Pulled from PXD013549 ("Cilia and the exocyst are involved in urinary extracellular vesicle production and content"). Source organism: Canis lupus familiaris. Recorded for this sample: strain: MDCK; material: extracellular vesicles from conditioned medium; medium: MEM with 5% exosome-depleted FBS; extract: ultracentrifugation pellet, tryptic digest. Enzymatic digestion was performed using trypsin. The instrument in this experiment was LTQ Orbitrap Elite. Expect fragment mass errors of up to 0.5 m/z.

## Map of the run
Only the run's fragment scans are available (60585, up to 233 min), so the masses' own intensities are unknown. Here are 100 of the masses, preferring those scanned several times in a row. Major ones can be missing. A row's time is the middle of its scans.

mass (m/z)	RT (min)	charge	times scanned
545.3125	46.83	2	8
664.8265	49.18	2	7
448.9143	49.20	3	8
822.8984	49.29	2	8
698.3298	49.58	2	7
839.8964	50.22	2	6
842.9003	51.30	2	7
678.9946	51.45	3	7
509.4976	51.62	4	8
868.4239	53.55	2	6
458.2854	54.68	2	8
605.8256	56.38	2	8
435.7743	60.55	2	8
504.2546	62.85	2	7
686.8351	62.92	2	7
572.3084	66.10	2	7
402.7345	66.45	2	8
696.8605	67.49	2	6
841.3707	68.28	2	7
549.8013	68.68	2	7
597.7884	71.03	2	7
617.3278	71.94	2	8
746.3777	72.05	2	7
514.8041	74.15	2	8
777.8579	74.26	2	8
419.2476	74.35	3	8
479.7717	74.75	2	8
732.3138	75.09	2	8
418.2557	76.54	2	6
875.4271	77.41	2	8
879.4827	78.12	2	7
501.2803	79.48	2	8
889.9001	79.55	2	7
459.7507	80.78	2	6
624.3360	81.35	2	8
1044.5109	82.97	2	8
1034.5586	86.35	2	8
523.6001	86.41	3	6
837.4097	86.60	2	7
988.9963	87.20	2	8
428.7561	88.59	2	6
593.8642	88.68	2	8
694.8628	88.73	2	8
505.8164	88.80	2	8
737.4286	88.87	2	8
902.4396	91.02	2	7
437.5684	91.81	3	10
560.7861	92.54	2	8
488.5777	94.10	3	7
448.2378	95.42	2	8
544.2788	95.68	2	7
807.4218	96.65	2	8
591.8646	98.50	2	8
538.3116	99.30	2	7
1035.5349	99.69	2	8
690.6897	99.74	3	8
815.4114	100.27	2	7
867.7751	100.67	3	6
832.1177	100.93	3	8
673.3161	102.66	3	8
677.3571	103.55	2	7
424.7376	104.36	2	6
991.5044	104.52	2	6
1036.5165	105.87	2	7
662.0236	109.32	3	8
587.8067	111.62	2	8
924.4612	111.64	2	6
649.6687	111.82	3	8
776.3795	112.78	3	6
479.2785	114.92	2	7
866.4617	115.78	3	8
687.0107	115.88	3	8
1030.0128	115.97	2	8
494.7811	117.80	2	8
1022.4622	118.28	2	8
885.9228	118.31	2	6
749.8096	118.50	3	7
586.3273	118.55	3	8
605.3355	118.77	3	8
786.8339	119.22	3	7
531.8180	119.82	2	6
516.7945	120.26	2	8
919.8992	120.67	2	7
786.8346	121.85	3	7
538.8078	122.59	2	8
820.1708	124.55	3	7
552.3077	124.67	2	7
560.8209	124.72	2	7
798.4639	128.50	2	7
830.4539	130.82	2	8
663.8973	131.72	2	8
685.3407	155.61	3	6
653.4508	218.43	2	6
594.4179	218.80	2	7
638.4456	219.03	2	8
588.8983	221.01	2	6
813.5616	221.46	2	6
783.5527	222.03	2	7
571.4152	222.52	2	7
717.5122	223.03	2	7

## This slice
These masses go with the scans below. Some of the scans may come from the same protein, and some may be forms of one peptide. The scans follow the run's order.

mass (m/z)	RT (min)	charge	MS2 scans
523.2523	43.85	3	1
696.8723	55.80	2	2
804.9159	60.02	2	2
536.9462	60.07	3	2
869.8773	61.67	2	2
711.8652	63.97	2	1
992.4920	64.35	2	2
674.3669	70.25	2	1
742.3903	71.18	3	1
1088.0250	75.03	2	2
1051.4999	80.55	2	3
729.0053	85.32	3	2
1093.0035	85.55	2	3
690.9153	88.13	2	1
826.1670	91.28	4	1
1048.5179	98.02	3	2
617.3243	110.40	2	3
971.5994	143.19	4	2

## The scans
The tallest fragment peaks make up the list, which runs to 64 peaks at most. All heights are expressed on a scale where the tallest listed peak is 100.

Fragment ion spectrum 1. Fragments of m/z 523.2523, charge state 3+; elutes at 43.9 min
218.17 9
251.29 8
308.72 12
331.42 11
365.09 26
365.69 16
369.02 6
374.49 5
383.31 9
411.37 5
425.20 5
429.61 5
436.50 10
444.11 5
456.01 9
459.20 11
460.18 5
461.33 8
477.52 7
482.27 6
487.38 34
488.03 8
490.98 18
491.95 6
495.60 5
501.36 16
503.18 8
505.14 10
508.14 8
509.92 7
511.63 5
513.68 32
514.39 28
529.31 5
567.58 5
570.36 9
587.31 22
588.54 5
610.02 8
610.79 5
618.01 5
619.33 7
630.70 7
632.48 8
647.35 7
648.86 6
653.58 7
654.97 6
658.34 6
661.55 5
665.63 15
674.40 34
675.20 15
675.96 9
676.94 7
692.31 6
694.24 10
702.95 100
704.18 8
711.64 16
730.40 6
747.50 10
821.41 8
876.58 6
Labelled peaks:
218.17  y2
331.42  y3
459.20  y4
587.31  y5
747.50  y6
876.58  y7
610.02  y10^2+
674.40  y11^2+
702.95  y12^2+
692.31  b6
821.41  b7
411.37  b7^2+
619.33  b10^2+
711.64  b12^2+
570.36  y5-NH3
487.38  y8-H2O^2+
Candidates:
1. YGEKVDEC(+57.02)QQLAK - 99%

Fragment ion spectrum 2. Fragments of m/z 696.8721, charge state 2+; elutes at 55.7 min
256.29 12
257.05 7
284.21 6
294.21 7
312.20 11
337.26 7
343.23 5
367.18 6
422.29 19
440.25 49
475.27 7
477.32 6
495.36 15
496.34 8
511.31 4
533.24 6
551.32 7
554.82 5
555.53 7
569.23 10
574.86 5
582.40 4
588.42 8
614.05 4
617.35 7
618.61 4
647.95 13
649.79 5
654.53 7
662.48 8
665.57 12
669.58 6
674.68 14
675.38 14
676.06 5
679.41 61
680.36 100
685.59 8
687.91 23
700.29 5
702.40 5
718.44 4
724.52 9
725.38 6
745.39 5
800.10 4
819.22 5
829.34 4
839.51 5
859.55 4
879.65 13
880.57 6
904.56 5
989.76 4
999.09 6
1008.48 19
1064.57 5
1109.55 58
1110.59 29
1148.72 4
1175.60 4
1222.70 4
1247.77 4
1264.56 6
Labelled peaks:
475.27  y4
675.38  y6
879.65  y8
440.25  y8^2+
1008.48  y9
1109.55  y10
1222.70  y11
284.21  b2
718.44  b6
367.18  b3-H2O
700.29  b6-H2O
829.34  b7-H2O
256.29  a2
687.91  p-H2O^2+
880.57  y8 isotope
1110.59  y10 isotope
Candidates:
1. (+57.02)-IITEGFEAAKEK - 75%

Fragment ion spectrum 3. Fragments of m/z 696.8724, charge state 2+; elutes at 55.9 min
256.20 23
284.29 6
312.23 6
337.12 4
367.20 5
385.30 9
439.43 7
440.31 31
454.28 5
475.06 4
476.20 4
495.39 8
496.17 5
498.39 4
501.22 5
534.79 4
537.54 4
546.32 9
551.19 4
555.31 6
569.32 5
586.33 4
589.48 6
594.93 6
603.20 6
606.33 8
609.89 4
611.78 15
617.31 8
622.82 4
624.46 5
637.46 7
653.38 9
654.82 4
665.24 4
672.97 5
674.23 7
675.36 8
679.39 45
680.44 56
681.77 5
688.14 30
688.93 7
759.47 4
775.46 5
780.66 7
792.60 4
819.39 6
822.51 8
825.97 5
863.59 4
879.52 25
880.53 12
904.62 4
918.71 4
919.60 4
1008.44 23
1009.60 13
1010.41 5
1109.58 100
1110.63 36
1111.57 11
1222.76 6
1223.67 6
Labelled peaks:
546.32  y5
675.36  y6
822.51  y7
879.52  y8
440.31  y8^2+
1008.44  y9
1109.58  y10
555.31  y10^2+
1222.76  y11
611.78  y11^2+
284.29  b2
385.30  b3
367.20  b3-H2O
256.20  a2
688.14  p-H2O^2+
880.53  y8 isotope
1009.60  y9 isotope
1110.63  y10 isotope
1223.67  y11 isotope
Candidates:
1. (+57.02)-IITEGFEAAKEK - 85%

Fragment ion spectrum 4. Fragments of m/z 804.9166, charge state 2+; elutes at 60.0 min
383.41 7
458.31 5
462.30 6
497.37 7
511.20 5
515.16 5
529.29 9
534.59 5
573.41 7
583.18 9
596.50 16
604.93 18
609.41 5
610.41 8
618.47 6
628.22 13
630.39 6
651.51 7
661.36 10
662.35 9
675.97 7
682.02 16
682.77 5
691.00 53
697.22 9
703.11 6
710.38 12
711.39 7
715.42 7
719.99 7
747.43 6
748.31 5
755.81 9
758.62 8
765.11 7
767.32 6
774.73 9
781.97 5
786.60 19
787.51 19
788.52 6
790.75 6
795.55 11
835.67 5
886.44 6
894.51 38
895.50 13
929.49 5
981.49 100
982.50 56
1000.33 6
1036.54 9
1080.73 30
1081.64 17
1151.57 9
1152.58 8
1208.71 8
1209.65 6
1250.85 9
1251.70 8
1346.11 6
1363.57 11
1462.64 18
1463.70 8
Labelled peaks:
458.31  y4
573.41  y5
710.38  y6
894.51  y8
981.49  y9
1080.73  y10
1208.71  y11
604.93  y11^2+
691.00  y13^2+
529.29  b5
628.22  b6
715.42  b7
1036.54  b10
1151.57  b11
1363.57  b13
1462.64  b14
511.20  b5-H2O
697.22  b7-H2O
711.39  y6 isotope
895.50  y8 isotope
982.50  y9 isotope
1081.64  y10 isotope
1152.58  b11 isotope
1209.65  y11 isotope
1463.70  b14 isotope
Candidates:
1. LDGDQVSSPHDVLVK - 99%

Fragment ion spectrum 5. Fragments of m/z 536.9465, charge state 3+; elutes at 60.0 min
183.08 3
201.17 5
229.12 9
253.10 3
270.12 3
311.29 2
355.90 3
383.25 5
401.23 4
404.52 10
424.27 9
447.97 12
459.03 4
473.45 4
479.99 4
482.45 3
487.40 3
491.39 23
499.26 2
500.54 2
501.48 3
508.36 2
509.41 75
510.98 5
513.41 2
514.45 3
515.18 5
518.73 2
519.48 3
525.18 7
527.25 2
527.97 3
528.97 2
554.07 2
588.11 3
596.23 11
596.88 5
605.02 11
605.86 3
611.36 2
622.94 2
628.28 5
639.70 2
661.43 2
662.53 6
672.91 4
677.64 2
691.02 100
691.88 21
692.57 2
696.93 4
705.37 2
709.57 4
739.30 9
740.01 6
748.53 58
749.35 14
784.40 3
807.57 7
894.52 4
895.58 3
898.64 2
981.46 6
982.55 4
The same neutral mass as scan 4, in a different charge state and at about the same time. The peaks in common include scan 4's b6, y8, y9, y11^2+ and y13^2+.
Labelled peaks:
807.57  y7
404.52  y7^2+
894.52  y8
447.97  y8^2+
981.46  y9
491.39  y9^2+
605.02  y11^2+
662.53  y12^2+
691.02  y13^2+
748.53  y14^2+
229.12  b2
401.23  b4
628.28  b6
739.30  y14-H2O^2+
383.25  b4-H2O
596.23  y11-H2O^2+ or y11-NH3^2+
895.58  y8 isotope
982.55  y9 isotope
Candidates:
1. LDGDQVSSPHDVLVK - 99%

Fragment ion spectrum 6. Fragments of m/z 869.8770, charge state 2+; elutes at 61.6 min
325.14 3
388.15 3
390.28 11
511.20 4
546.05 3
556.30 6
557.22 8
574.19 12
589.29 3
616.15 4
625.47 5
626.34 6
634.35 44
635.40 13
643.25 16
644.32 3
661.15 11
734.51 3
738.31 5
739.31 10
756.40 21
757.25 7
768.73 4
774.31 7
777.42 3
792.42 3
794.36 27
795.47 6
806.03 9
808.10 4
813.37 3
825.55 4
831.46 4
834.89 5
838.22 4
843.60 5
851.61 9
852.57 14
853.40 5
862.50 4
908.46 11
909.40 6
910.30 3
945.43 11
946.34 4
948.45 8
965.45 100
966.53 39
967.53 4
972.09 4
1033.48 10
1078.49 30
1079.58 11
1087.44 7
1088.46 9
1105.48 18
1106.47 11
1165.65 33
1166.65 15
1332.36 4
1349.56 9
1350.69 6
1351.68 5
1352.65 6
Labelled peaks:
390.28  y3
634.35  y5
794.36  y6
908.46  y7
965.45  y8
1078.49  y9
1165.65  y10
806.03  y15^2+
388.15  b4
574.19  b6
661.15  b7
774.31  b8
831.46  b9
945.43  b10
1105.48  b11
1349.56  b13
948.45  y8-NH3
556.30  b6-H2O
557.22  b6-NH3
643.25  b7-H2O
756.40  b8-H2O
813.37  b9-H2O
1087.44  b11-H2O
1088.46  b11-NH3
635.40  y5 isotope
644.32  b7-H2O isotope
757.25  b8-H2O isotope
795.47  y6 isotope
909.40  y7 isotope
946.34  b10 isotope
966.53  y8 isotope
1079.58  y9 isotope
1106.47  b11 isotope
1166.65  y10 isotope
1350.69  b13 isotope
Candidates:
1. (+57.02)-AGSDGESIGNC(+57.02)PFSQR - 30%
2. AGSD(+57.02)GESIGNC(+57.02)PFSQR - 20%
3. AGSDGE(+57.02)SIGNC(+57.02)PFSQR - 15%

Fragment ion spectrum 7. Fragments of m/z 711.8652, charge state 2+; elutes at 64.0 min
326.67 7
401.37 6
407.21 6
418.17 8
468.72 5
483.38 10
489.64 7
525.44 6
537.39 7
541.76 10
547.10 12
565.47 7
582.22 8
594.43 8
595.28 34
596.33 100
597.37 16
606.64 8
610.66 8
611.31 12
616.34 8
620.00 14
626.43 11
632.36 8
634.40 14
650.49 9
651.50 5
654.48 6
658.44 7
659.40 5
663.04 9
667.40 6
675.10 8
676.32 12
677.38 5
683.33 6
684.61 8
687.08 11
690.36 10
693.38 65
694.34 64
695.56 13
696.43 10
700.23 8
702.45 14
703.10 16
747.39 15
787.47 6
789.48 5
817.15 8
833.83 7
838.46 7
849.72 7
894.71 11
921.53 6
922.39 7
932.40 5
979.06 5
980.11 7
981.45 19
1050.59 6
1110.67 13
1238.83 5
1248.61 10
Labelled peaks:
418.17  y3
547.10  y4
634.40  y5
747.39  y6
894.71  y7
981.45  y8
1110.67  y9
620.00  y10^2+
676.32  b6
789.48  b7
1248.61  b11
616.34  y5-H2O
658.44  b6-H2O
703.10  p-H2O^2+
677.38  b6 isotope
Candidates:
1. ALQESFLSEKDR - 99%

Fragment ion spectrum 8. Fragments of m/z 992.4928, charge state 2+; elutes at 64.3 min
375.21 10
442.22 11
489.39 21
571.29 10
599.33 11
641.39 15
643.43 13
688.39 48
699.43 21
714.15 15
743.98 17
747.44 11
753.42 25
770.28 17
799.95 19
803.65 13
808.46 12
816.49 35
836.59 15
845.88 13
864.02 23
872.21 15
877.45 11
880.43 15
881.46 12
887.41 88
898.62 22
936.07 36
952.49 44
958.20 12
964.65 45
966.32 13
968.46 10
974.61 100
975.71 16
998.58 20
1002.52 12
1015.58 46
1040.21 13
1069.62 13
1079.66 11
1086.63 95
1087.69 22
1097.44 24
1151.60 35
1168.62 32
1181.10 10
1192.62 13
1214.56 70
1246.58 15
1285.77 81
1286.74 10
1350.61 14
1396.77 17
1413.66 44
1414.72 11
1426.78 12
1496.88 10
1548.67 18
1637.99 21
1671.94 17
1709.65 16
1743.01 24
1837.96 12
Labelled peaks:
489.39  y5
688.39  y7
816.49  y8
887.41  y9
1015.58  y10
1086.63  y11
1214.56  y12
1285.77  y13
643.43  y13^2+
1413.66  y14
1671.94  y16
836.59  y16^2+
1743.01  y17
872.21  y17^2+
442.22  b4
571.29  b5
699.43  b6
770.28  b7
898.62  b8
1097.44  b10
1168.62  b11
1637.99  b16
1837.96  b18
998.58  y10-NH3
1396.77  y14-NH3
753.42  b7-NH3
880.43  b8-H2O
952.49  b9-NH3
1079.66  b10-H2O
1151.60  b11-NH3
1350.61  b13-NH3
1548.67  b15-H2O
1069.62  y11-NH3 or a10
1087.69  y11 isotope
1286.74  y13 isotope
1414.72  y14 isotope
Candidates:
1. QLAEEQAQAQAQAQAAAEK - 99%

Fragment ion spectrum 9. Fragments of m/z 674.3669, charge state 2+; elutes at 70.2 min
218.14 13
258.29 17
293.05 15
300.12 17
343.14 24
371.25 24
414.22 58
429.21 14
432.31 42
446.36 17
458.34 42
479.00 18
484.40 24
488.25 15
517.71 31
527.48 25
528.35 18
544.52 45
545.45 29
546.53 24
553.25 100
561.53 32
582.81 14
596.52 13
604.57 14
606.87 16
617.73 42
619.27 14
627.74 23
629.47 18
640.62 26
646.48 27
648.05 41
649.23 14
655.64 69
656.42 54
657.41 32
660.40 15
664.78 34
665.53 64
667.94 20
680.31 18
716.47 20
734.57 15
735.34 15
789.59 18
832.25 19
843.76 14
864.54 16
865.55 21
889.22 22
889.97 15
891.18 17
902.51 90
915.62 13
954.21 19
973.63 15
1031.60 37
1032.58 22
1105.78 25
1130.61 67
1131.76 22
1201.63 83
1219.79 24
Labelled peaks:
218.14  y2
446.36  y4
561.53  y5
864.54  y7
1105.78  y9
553.25  y9^2+
617.73  y10^2+
371.25  b3
484.40  b4
902.51  b7
1031.60  b8
1130.61  b9
1201.63  b10
665.53  p-H2O^2+
1032.58  b8 isotope
1131.76  b9 isotope
Candidates:
1. LEQLFRDEVAK - 99%

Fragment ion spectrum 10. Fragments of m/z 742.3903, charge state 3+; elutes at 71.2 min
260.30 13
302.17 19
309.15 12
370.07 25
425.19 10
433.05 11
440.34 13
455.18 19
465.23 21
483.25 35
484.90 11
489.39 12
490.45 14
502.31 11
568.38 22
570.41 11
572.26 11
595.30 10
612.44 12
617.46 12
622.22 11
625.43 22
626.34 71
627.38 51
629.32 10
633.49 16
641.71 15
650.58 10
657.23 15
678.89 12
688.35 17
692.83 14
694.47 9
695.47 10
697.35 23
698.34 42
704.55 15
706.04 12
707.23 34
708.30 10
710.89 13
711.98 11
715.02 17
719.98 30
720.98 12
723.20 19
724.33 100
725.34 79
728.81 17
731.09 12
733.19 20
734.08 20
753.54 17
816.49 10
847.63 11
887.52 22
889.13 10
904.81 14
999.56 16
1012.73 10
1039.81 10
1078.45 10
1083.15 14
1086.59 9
Compared with scan 8, this peptide measures about 241.18 Da heavier. Recurring here: that scan's y5, y7, y8, y9 and y11.
Labelled peaks:
489.39  y5
617.46  y6
688.35  y7
816.49  y8
887.52  y9
1086.59  y11
707.23  y14^2+
370.07  b3
483.25  b4
570.41  b10^2+
698.34  y14-H2O^2+
465.23  b4-H2O
Candidates:
1. LKQLAEEQAQAQAQAQAAAEK - 99%

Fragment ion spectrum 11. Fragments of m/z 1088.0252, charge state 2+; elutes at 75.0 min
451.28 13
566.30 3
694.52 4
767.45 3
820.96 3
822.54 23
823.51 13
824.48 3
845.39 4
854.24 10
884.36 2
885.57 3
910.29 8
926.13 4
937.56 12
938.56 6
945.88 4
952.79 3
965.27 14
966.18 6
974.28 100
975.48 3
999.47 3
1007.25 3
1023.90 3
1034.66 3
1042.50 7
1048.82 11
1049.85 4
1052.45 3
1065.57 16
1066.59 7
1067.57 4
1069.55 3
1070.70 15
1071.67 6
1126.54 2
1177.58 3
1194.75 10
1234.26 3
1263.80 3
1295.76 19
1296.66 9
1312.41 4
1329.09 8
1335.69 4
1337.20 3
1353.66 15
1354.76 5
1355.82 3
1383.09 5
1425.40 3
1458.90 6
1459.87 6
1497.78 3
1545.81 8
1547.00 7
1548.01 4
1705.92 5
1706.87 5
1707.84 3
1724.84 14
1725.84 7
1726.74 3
Labelled peaks:
451.28  y3
566.30  y4
694.52  y5
822.54  y6
937.56  y7
1065.57  y8
1194.75  y9
1295.76  y10
1458.90  y11
1545.81  y12
1705.92  y13
974.28  y16^2+
1353.66  b12
1724.84  b15
1177.58  y9-NH3
965.27  y16-H2O^2+
1335.69  b12-H2O
823.51  y6 isotope
938.56  y7 isotope
1066.59  y8 isotope
1296.66  y10 isotope
1354.76  b12 isotope
1459.87  y11 isotope
1547.00  y12 isotope
1725.84  b15 isotope
Candidates:
1. LDGALC(+57.02)SYTEKDKQDYLR - 99%

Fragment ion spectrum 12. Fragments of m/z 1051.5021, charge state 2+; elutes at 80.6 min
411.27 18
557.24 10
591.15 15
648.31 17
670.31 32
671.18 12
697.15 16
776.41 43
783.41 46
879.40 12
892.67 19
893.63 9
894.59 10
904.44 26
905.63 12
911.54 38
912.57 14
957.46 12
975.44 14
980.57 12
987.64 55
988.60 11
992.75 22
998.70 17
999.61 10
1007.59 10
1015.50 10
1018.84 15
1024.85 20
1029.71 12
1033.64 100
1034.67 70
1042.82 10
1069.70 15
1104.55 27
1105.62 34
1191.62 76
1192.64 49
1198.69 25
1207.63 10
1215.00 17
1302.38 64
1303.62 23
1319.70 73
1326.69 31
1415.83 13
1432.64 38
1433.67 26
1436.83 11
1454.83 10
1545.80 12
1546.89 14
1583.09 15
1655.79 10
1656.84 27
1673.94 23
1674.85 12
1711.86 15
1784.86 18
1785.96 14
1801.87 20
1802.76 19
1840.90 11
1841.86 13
Labelled peaks:
648.31  y5
776.41  y7
904.44  y8
1033.64  y9
1104.55  y10
1191.62  y11
1319.70  y12
1432.64  y13
1545.80  y14
1673.94  y15
1801.87  y16
557.24  b4
670.31  b5
783.41  b6
911.54  b7
998.70  b8
1069.70  b9
1198.69  b10
1326.69  b11
1454.83  b13
1711.86  b15
1840.90  b16
1015.50  y9-H2O
1655.79  y15-H2O
1656.84  y15-NH3
1784.86  y16-NH3
892.67  y16-H2O^2+
411.27  b3-H2O
894.59  b7-NH3
980.57  b8-H2O
1436.83  b13-H2O
1042.82  p-H2O^2+
671.18  b5 isotope
905.63  y8 isotope
912.57  b7 isotope
999.61  b8 isotope
1034.67  y9 isotope
1192.64  y11 isotope
1433.67  y13 isotope
1674.85  y15 isotope
1785.96  y16-NH3 isotope
1802.76  y16 isotope
1841.86  b16 isotope
Candidates:
1. HYQQLLQSAEQGAQEESR - 99%

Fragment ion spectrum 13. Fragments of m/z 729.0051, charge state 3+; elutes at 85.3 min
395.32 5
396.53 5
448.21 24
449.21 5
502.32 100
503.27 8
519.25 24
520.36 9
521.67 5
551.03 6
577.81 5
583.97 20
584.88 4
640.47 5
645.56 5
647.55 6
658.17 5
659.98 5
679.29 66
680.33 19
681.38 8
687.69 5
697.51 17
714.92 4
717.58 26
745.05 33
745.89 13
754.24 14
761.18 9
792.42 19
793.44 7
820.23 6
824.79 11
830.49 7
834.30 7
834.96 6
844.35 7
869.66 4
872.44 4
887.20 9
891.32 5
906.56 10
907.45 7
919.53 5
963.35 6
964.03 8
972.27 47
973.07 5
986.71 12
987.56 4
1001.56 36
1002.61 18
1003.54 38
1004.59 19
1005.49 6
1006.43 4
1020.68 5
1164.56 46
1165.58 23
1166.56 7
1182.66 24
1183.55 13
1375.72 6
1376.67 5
Labelled peaks:
448.21  y4
519.25  y5
679.29  y6
792.42  y7
906.56  y8
1003.54  y9
583.97  y10^2+
761.18  y14^2+
887.20  y16^2+
972.27  y18^2+
1182.66  b11
640.47  b12^2+
697.51  b13^2+
754.24  b14^2+
869.66  b16^2+
395.32  b4-H2O
872.44  b9-H2O
1001.56  b10-H2O
1164.56  b11-H2O
1375.72  b13-H2O
745.05  b14-H2O^2+
502.32  y9^2+ or y5-NH3
449.21  y4 isotope
520.36  y5 isotope
680.33  y6 isotope
793.44  y7 isotope
907.45  y8 isotope
1002.61  b10-H2O isotope
1004.59  y9 isotope
1165.58  b11-H2O isotope
1183.55  b11 isotope
Candidates:
1. ELGLDHPGAEYPNIC(+57.02)AGTDR - 99%

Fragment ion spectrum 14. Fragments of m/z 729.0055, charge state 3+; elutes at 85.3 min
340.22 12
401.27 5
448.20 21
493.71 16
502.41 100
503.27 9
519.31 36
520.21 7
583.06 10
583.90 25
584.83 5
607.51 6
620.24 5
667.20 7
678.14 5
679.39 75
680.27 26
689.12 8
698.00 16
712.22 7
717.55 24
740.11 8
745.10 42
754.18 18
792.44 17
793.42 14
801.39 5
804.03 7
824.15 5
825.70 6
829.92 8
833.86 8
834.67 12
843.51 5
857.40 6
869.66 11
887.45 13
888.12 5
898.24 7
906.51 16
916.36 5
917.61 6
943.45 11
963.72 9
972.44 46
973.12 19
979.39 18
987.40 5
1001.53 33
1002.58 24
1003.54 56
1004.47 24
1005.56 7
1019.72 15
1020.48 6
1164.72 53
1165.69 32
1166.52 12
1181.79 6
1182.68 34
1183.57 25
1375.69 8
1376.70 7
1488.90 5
The same precursor as scan 13 and at about the same time. Shared peaks include that scan's y4, y5, y6, y7, y8, y9, y10^2+ and y18^2+.
Labelled peaks:
448.20  y4
519.31  y5
679.39  y6
340.22  y6^2+
792.44  y7
906.51  y8
1003.54  y9
502.41  y9^2+
583.90  y10^2+
943.45  y17^2+
972.44  y18^2+
1182.68  b11
754.18  b14^2+
833.86  b15^2+
869.66  b16^2+
898.24  b17^2+
801.39  b8-H2O
1001.53  b10-H2O
583.06  b11-H2O^2+
1375.69  b13-H2O
745.10  b14-H2O^2+
1019.72  y19-H2O^2+ or b10
520.21  y5 isotope
680.27  y6 isotope
1002.58  b10-H2O isotope
1004.47  y9 isotope
1183.57  b11 isotope
Candidates:
1. ELGLDHPGAEYPNIC(+57.02)AGTDR - 99%

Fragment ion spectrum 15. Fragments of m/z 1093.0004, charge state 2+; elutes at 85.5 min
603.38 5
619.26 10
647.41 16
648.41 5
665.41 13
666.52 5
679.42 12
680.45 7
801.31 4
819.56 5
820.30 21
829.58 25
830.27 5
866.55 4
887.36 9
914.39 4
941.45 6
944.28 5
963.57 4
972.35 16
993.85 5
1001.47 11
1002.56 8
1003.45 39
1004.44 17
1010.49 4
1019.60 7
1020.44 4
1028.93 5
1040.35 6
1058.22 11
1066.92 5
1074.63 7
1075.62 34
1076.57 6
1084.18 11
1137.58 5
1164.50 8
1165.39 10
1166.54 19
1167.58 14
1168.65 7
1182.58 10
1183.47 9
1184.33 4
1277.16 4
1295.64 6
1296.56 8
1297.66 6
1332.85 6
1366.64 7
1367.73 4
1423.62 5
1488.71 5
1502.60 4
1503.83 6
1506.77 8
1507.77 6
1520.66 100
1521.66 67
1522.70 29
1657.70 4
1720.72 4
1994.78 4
The same neutral mass as scan 13, in a different charge state and at about the same time. Shared peaks include that scan's b11, y6, y9, y16^2+ and y18^2+.
Labelled peaks:
679.42  y6
1003.45  y9
1166.54  y10
1295.64  y11
1366.64  y12
1423.62  y13
1520.66  y14
1657.70  y15
829.58  y15^2+
887.36  y16^2+
972.35  y18^2+
665.41  b6
819.56  b8
1019.60  b10
1182.58  b11
1506.77  b14
647.41  b6-H2O
801.31  b8-H2O
1001.47  b10-H2O
1164.50  b11-H2O
1488.71  b14-H2O
1720.72  b16-NH3
1084.18  p-H2O^2+
666.52  b6 isotope
680.45  y6 isotope
1002.56  b10-H2O isotope
1004.44  y9 isotope
1020.44  b10 isotope
1167.58  y10 isotope
1183.47  b11 isotope
1367.73  y12 isotope
1507.77  b14 isotope
1521.66  y14 isotope
Candidates:
1. ELGLDHPGAEYPNIC(+57.02)AGTDR - 99%

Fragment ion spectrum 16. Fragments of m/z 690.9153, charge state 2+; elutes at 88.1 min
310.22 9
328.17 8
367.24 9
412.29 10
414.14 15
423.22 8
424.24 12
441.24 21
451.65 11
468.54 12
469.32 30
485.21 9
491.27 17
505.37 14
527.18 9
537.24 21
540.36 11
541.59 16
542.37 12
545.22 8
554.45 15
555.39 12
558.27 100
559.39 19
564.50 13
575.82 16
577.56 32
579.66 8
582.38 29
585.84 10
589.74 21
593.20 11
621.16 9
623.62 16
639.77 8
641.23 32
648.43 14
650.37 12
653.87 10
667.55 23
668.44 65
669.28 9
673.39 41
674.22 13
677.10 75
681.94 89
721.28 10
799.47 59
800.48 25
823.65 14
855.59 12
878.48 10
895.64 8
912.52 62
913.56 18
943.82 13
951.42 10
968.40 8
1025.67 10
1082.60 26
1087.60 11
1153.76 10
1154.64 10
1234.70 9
Labelled peaks:
558.27  y5
799.47  y7
912.52  y8
1025.67  y9
1082.60  y10
1153.76  y11
577.56  y11^2+
469.32  b6
582.38  b7
823.65  b9
1234.70  b13
1087.60  b12-H2O
328.17  a5
441.24  a6
681.94  p-H2O^2+
559.39  y5 isotope
800.48  y7 isotope
913.56  y8 isotope
Candidates:
1. GGIAGLLLKPANEK - 99%

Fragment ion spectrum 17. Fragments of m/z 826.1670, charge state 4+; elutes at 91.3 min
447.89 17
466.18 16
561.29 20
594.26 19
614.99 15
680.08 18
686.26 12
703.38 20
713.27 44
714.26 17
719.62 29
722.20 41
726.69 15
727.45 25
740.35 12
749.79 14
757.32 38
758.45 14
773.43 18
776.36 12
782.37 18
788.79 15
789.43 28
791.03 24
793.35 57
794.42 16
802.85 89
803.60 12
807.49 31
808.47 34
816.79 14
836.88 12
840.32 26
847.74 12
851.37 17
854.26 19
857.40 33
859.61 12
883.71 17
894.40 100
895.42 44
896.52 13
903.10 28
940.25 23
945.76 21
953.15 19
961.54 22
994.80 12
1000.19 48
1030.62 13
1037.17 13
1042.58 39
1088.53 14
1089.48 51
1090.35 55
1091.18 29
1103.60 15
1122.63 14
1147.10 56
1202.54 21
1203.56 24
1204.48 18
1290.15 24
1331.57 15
Labelled peaks:
466.18  y3
594.26  y4
722.20  y5
793.35  y6
894.40  y7
447.89  y7^2+
561.29  y9^2+
713.27  b7
719.62  b13^2+
840.32  b15^2+
883.71  b16^2+
961.54  b18^2+
1090.35  b21^2+
1147.10  b22^2+
1203.56  b23^2+
1103.60  y9-H2O
776.36  y6-NH3 or b14^2+
903.10  b17-H2O^2+ or b26^3+
714.26  b7 isotope
794.42  y6 isotope
895.42  y7 isotope
Candidates:
1. RQGGQADPLQKEELQSGVDAANITAQQYQR with an M+2 precursor - 98%

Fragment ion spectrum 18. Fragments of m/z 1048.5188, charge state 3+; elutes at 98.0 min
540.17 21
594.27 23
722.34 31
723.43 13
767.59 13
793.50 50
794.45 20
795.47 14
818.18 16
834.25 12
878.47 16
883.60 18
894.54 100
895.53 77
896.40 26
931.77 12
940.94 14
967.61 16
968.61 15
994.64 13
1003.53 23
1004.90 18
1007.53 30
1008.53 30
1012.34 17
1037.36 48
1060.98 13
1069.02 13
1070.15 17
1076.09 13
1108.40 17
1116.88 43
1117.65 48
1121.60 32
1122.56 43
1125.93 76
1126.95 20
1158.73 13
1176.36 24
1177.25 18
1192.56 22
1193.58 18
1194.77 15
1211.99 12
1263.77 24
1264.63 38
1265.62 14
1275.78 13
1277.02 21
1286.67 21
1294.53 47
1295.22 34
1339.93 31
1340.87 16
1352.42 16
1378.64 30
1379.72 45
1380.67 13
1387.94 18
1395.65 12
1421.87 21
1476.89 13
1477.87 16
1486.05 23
Labelled peaks:
594.27  y4
722.34  y5
793.50  y6
894.54  y7
1007.53  y8
1121.60  y9
1192.56  y10
1263.77  y11
1378.64  y12
1477.87  y13
1060.98  y19^2+
1294.53  y23^2+
834.25  b16^2+
883.60  b17^2+
940.94  b18^2+
1012.34  b20^2+
1069.02  b21^2+
1125.93  b22^2+
1176.36  b23^2+
1211.99  b24^2+
1275.78  b25^2+
1339.93  b26^2+
540.17  b6-NH3
878.47  b9-NH3
1264.63  b12-NH3
967.61  b19-H2O^2+
723.43  y5 isotope
794.45  y6 isotope
1193.58  y10 isotope
1265.62  b12-NH3 isotope
Candidates:
1. QGGQADPLQKEELQSGVDAANITAQQYQR - 99%

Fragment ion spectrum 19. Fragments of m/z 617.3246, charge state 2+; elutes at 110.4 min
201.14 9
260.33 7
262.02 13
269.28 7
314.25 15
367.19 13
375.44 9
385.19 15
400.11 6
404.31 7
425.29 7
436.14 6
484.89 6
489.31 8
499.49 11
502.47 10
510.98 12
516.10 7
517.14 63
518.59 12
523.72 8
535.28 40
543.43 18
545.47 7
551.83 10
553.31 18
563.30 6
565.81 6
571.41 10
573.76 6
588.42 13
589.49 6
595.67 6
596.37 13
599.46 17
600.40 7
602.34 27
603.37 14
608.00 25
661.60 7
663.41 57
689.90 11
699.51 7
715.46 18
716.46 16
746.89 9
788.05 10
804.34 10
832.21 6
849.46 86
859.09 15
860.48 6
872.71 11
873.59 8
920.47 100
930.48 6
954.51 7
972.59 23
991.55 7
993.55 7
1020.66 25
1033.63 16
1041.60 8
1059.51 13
Labelled peaks:
262.02  y2
375.44  y3
535.28  y4
663.41  y5
849.46  y6
425.29  y6^2+
920.47  y7
1033.63  y8
573.76  y9^2+
201.14  b2
314.25  b3
385.19  b4
571.41  b5
699.51  b6
972.59  b8
1059.51  b9
367.19  b4-H2O
553.31  b5-H2O
954.51  b8-H2O
1041.60  b9-H2O
517.14  y8^2+ or y4-H2O
Candidates:
1. SLLAWQC(+57.02)LSR - 99%

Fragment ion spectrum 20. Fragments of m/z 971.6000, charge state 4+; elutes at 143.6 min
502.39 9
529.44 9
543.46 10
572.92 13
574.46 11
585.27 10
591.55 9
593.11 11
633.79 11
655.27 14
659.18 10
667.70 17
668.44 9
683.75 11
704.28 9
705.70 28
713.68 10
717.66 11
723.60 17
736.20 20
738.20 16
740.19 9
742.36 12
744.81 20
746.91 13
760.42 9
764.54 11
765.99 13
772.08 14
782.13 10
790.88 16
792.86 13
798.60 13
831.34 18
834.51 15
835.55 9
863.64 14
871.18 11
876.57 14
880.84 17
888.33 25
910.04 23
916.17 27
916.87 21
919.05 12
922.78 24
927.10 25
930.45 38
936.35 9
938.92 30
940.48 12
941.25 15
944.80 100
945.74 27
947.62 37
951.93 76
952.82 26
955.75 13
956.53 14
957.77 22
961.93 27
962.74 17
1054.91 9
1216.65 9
Labelled peaks: -
Candidates: none found

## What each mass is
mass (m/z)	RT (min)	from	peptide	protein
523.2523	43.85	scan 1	YGEKVDEC(+57.02)QQLAK	PLEC
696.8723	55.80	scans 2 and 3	(+57.02)-IITEGFEAAKEK	CCT6A
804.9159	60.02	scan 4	LDGDQVSSPHDVLVK	UPP1
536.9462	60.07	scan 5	LDGDQVSSPHDVLVK	UPP1
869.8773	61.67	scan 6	(+57.02)-AGSDGESIGNC(+57.02)PFSQR (only a guess)	Chloride intracellular channel protein (A0A8C0PSU8), if the peptide is right
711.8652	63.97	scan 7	ALQESFLSEKDR	PLEC
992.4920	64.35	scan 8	QLAEEQAQAQAQAQAAAEK	PLEC
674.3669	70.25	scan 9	LEQLFRDEVAK	PLEC
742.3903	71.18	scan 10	LKQLAEEQAQAQAQAQAAAEK	PLEC
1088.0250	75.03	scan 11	LDGALC(+57.02)SYTEKDKQDYLR	UPP1
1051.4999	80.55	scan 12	HYQQLLQSAEQGAQEESR	PLEC
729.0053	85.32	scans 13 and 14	ELGLDHPGAEYPNIC(+57.02)AGTDR	UPP1
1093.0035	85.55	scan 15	ELGLDHPGAEYPNIC(+57.02)AGTDR	UPP1
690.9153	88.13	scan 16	GGIAGLLLKPANEK	PLEC
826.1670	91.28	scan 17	RQGGQADPLQKEELQSGVDAANITAQQYQR with an M+2 precursor	IQGAP1
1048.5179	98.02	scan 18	QGGQADPLQKEELQSGVDAANITAQQYQR	IQGAP1
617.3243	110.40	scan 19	SLLAWQC(+57.02)LSR	PLEC
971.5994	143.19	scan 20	not assigned	-

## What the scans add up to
- Scans 1, 7, 8, 9, 10, 12, 16 and 19: 8 peptides of Plectin (PLEC, A0A8P0N4L2). These scans cover residues 1048-1057, 1120-1137, 1417-1429, 2273-2293, 2646-2657, 2672-2682 and 2852-2865 of its 4703 residues.
- Scans 4, 5, 11, 13, 14 and 15: 3 peptides of Uridine phosphorylase 1 (UPP1, A0A8C0N440). These scans cover residues 75-94, 220-237 and 276-290 of its 311 residues.
- Scans 17 and 18: 2 peptides of Ras GTPase-activating-like protein IQGAP1 (IQGAP1, A0A8C0RAA7). These scans cover residues 358-387 of its 1657 residues.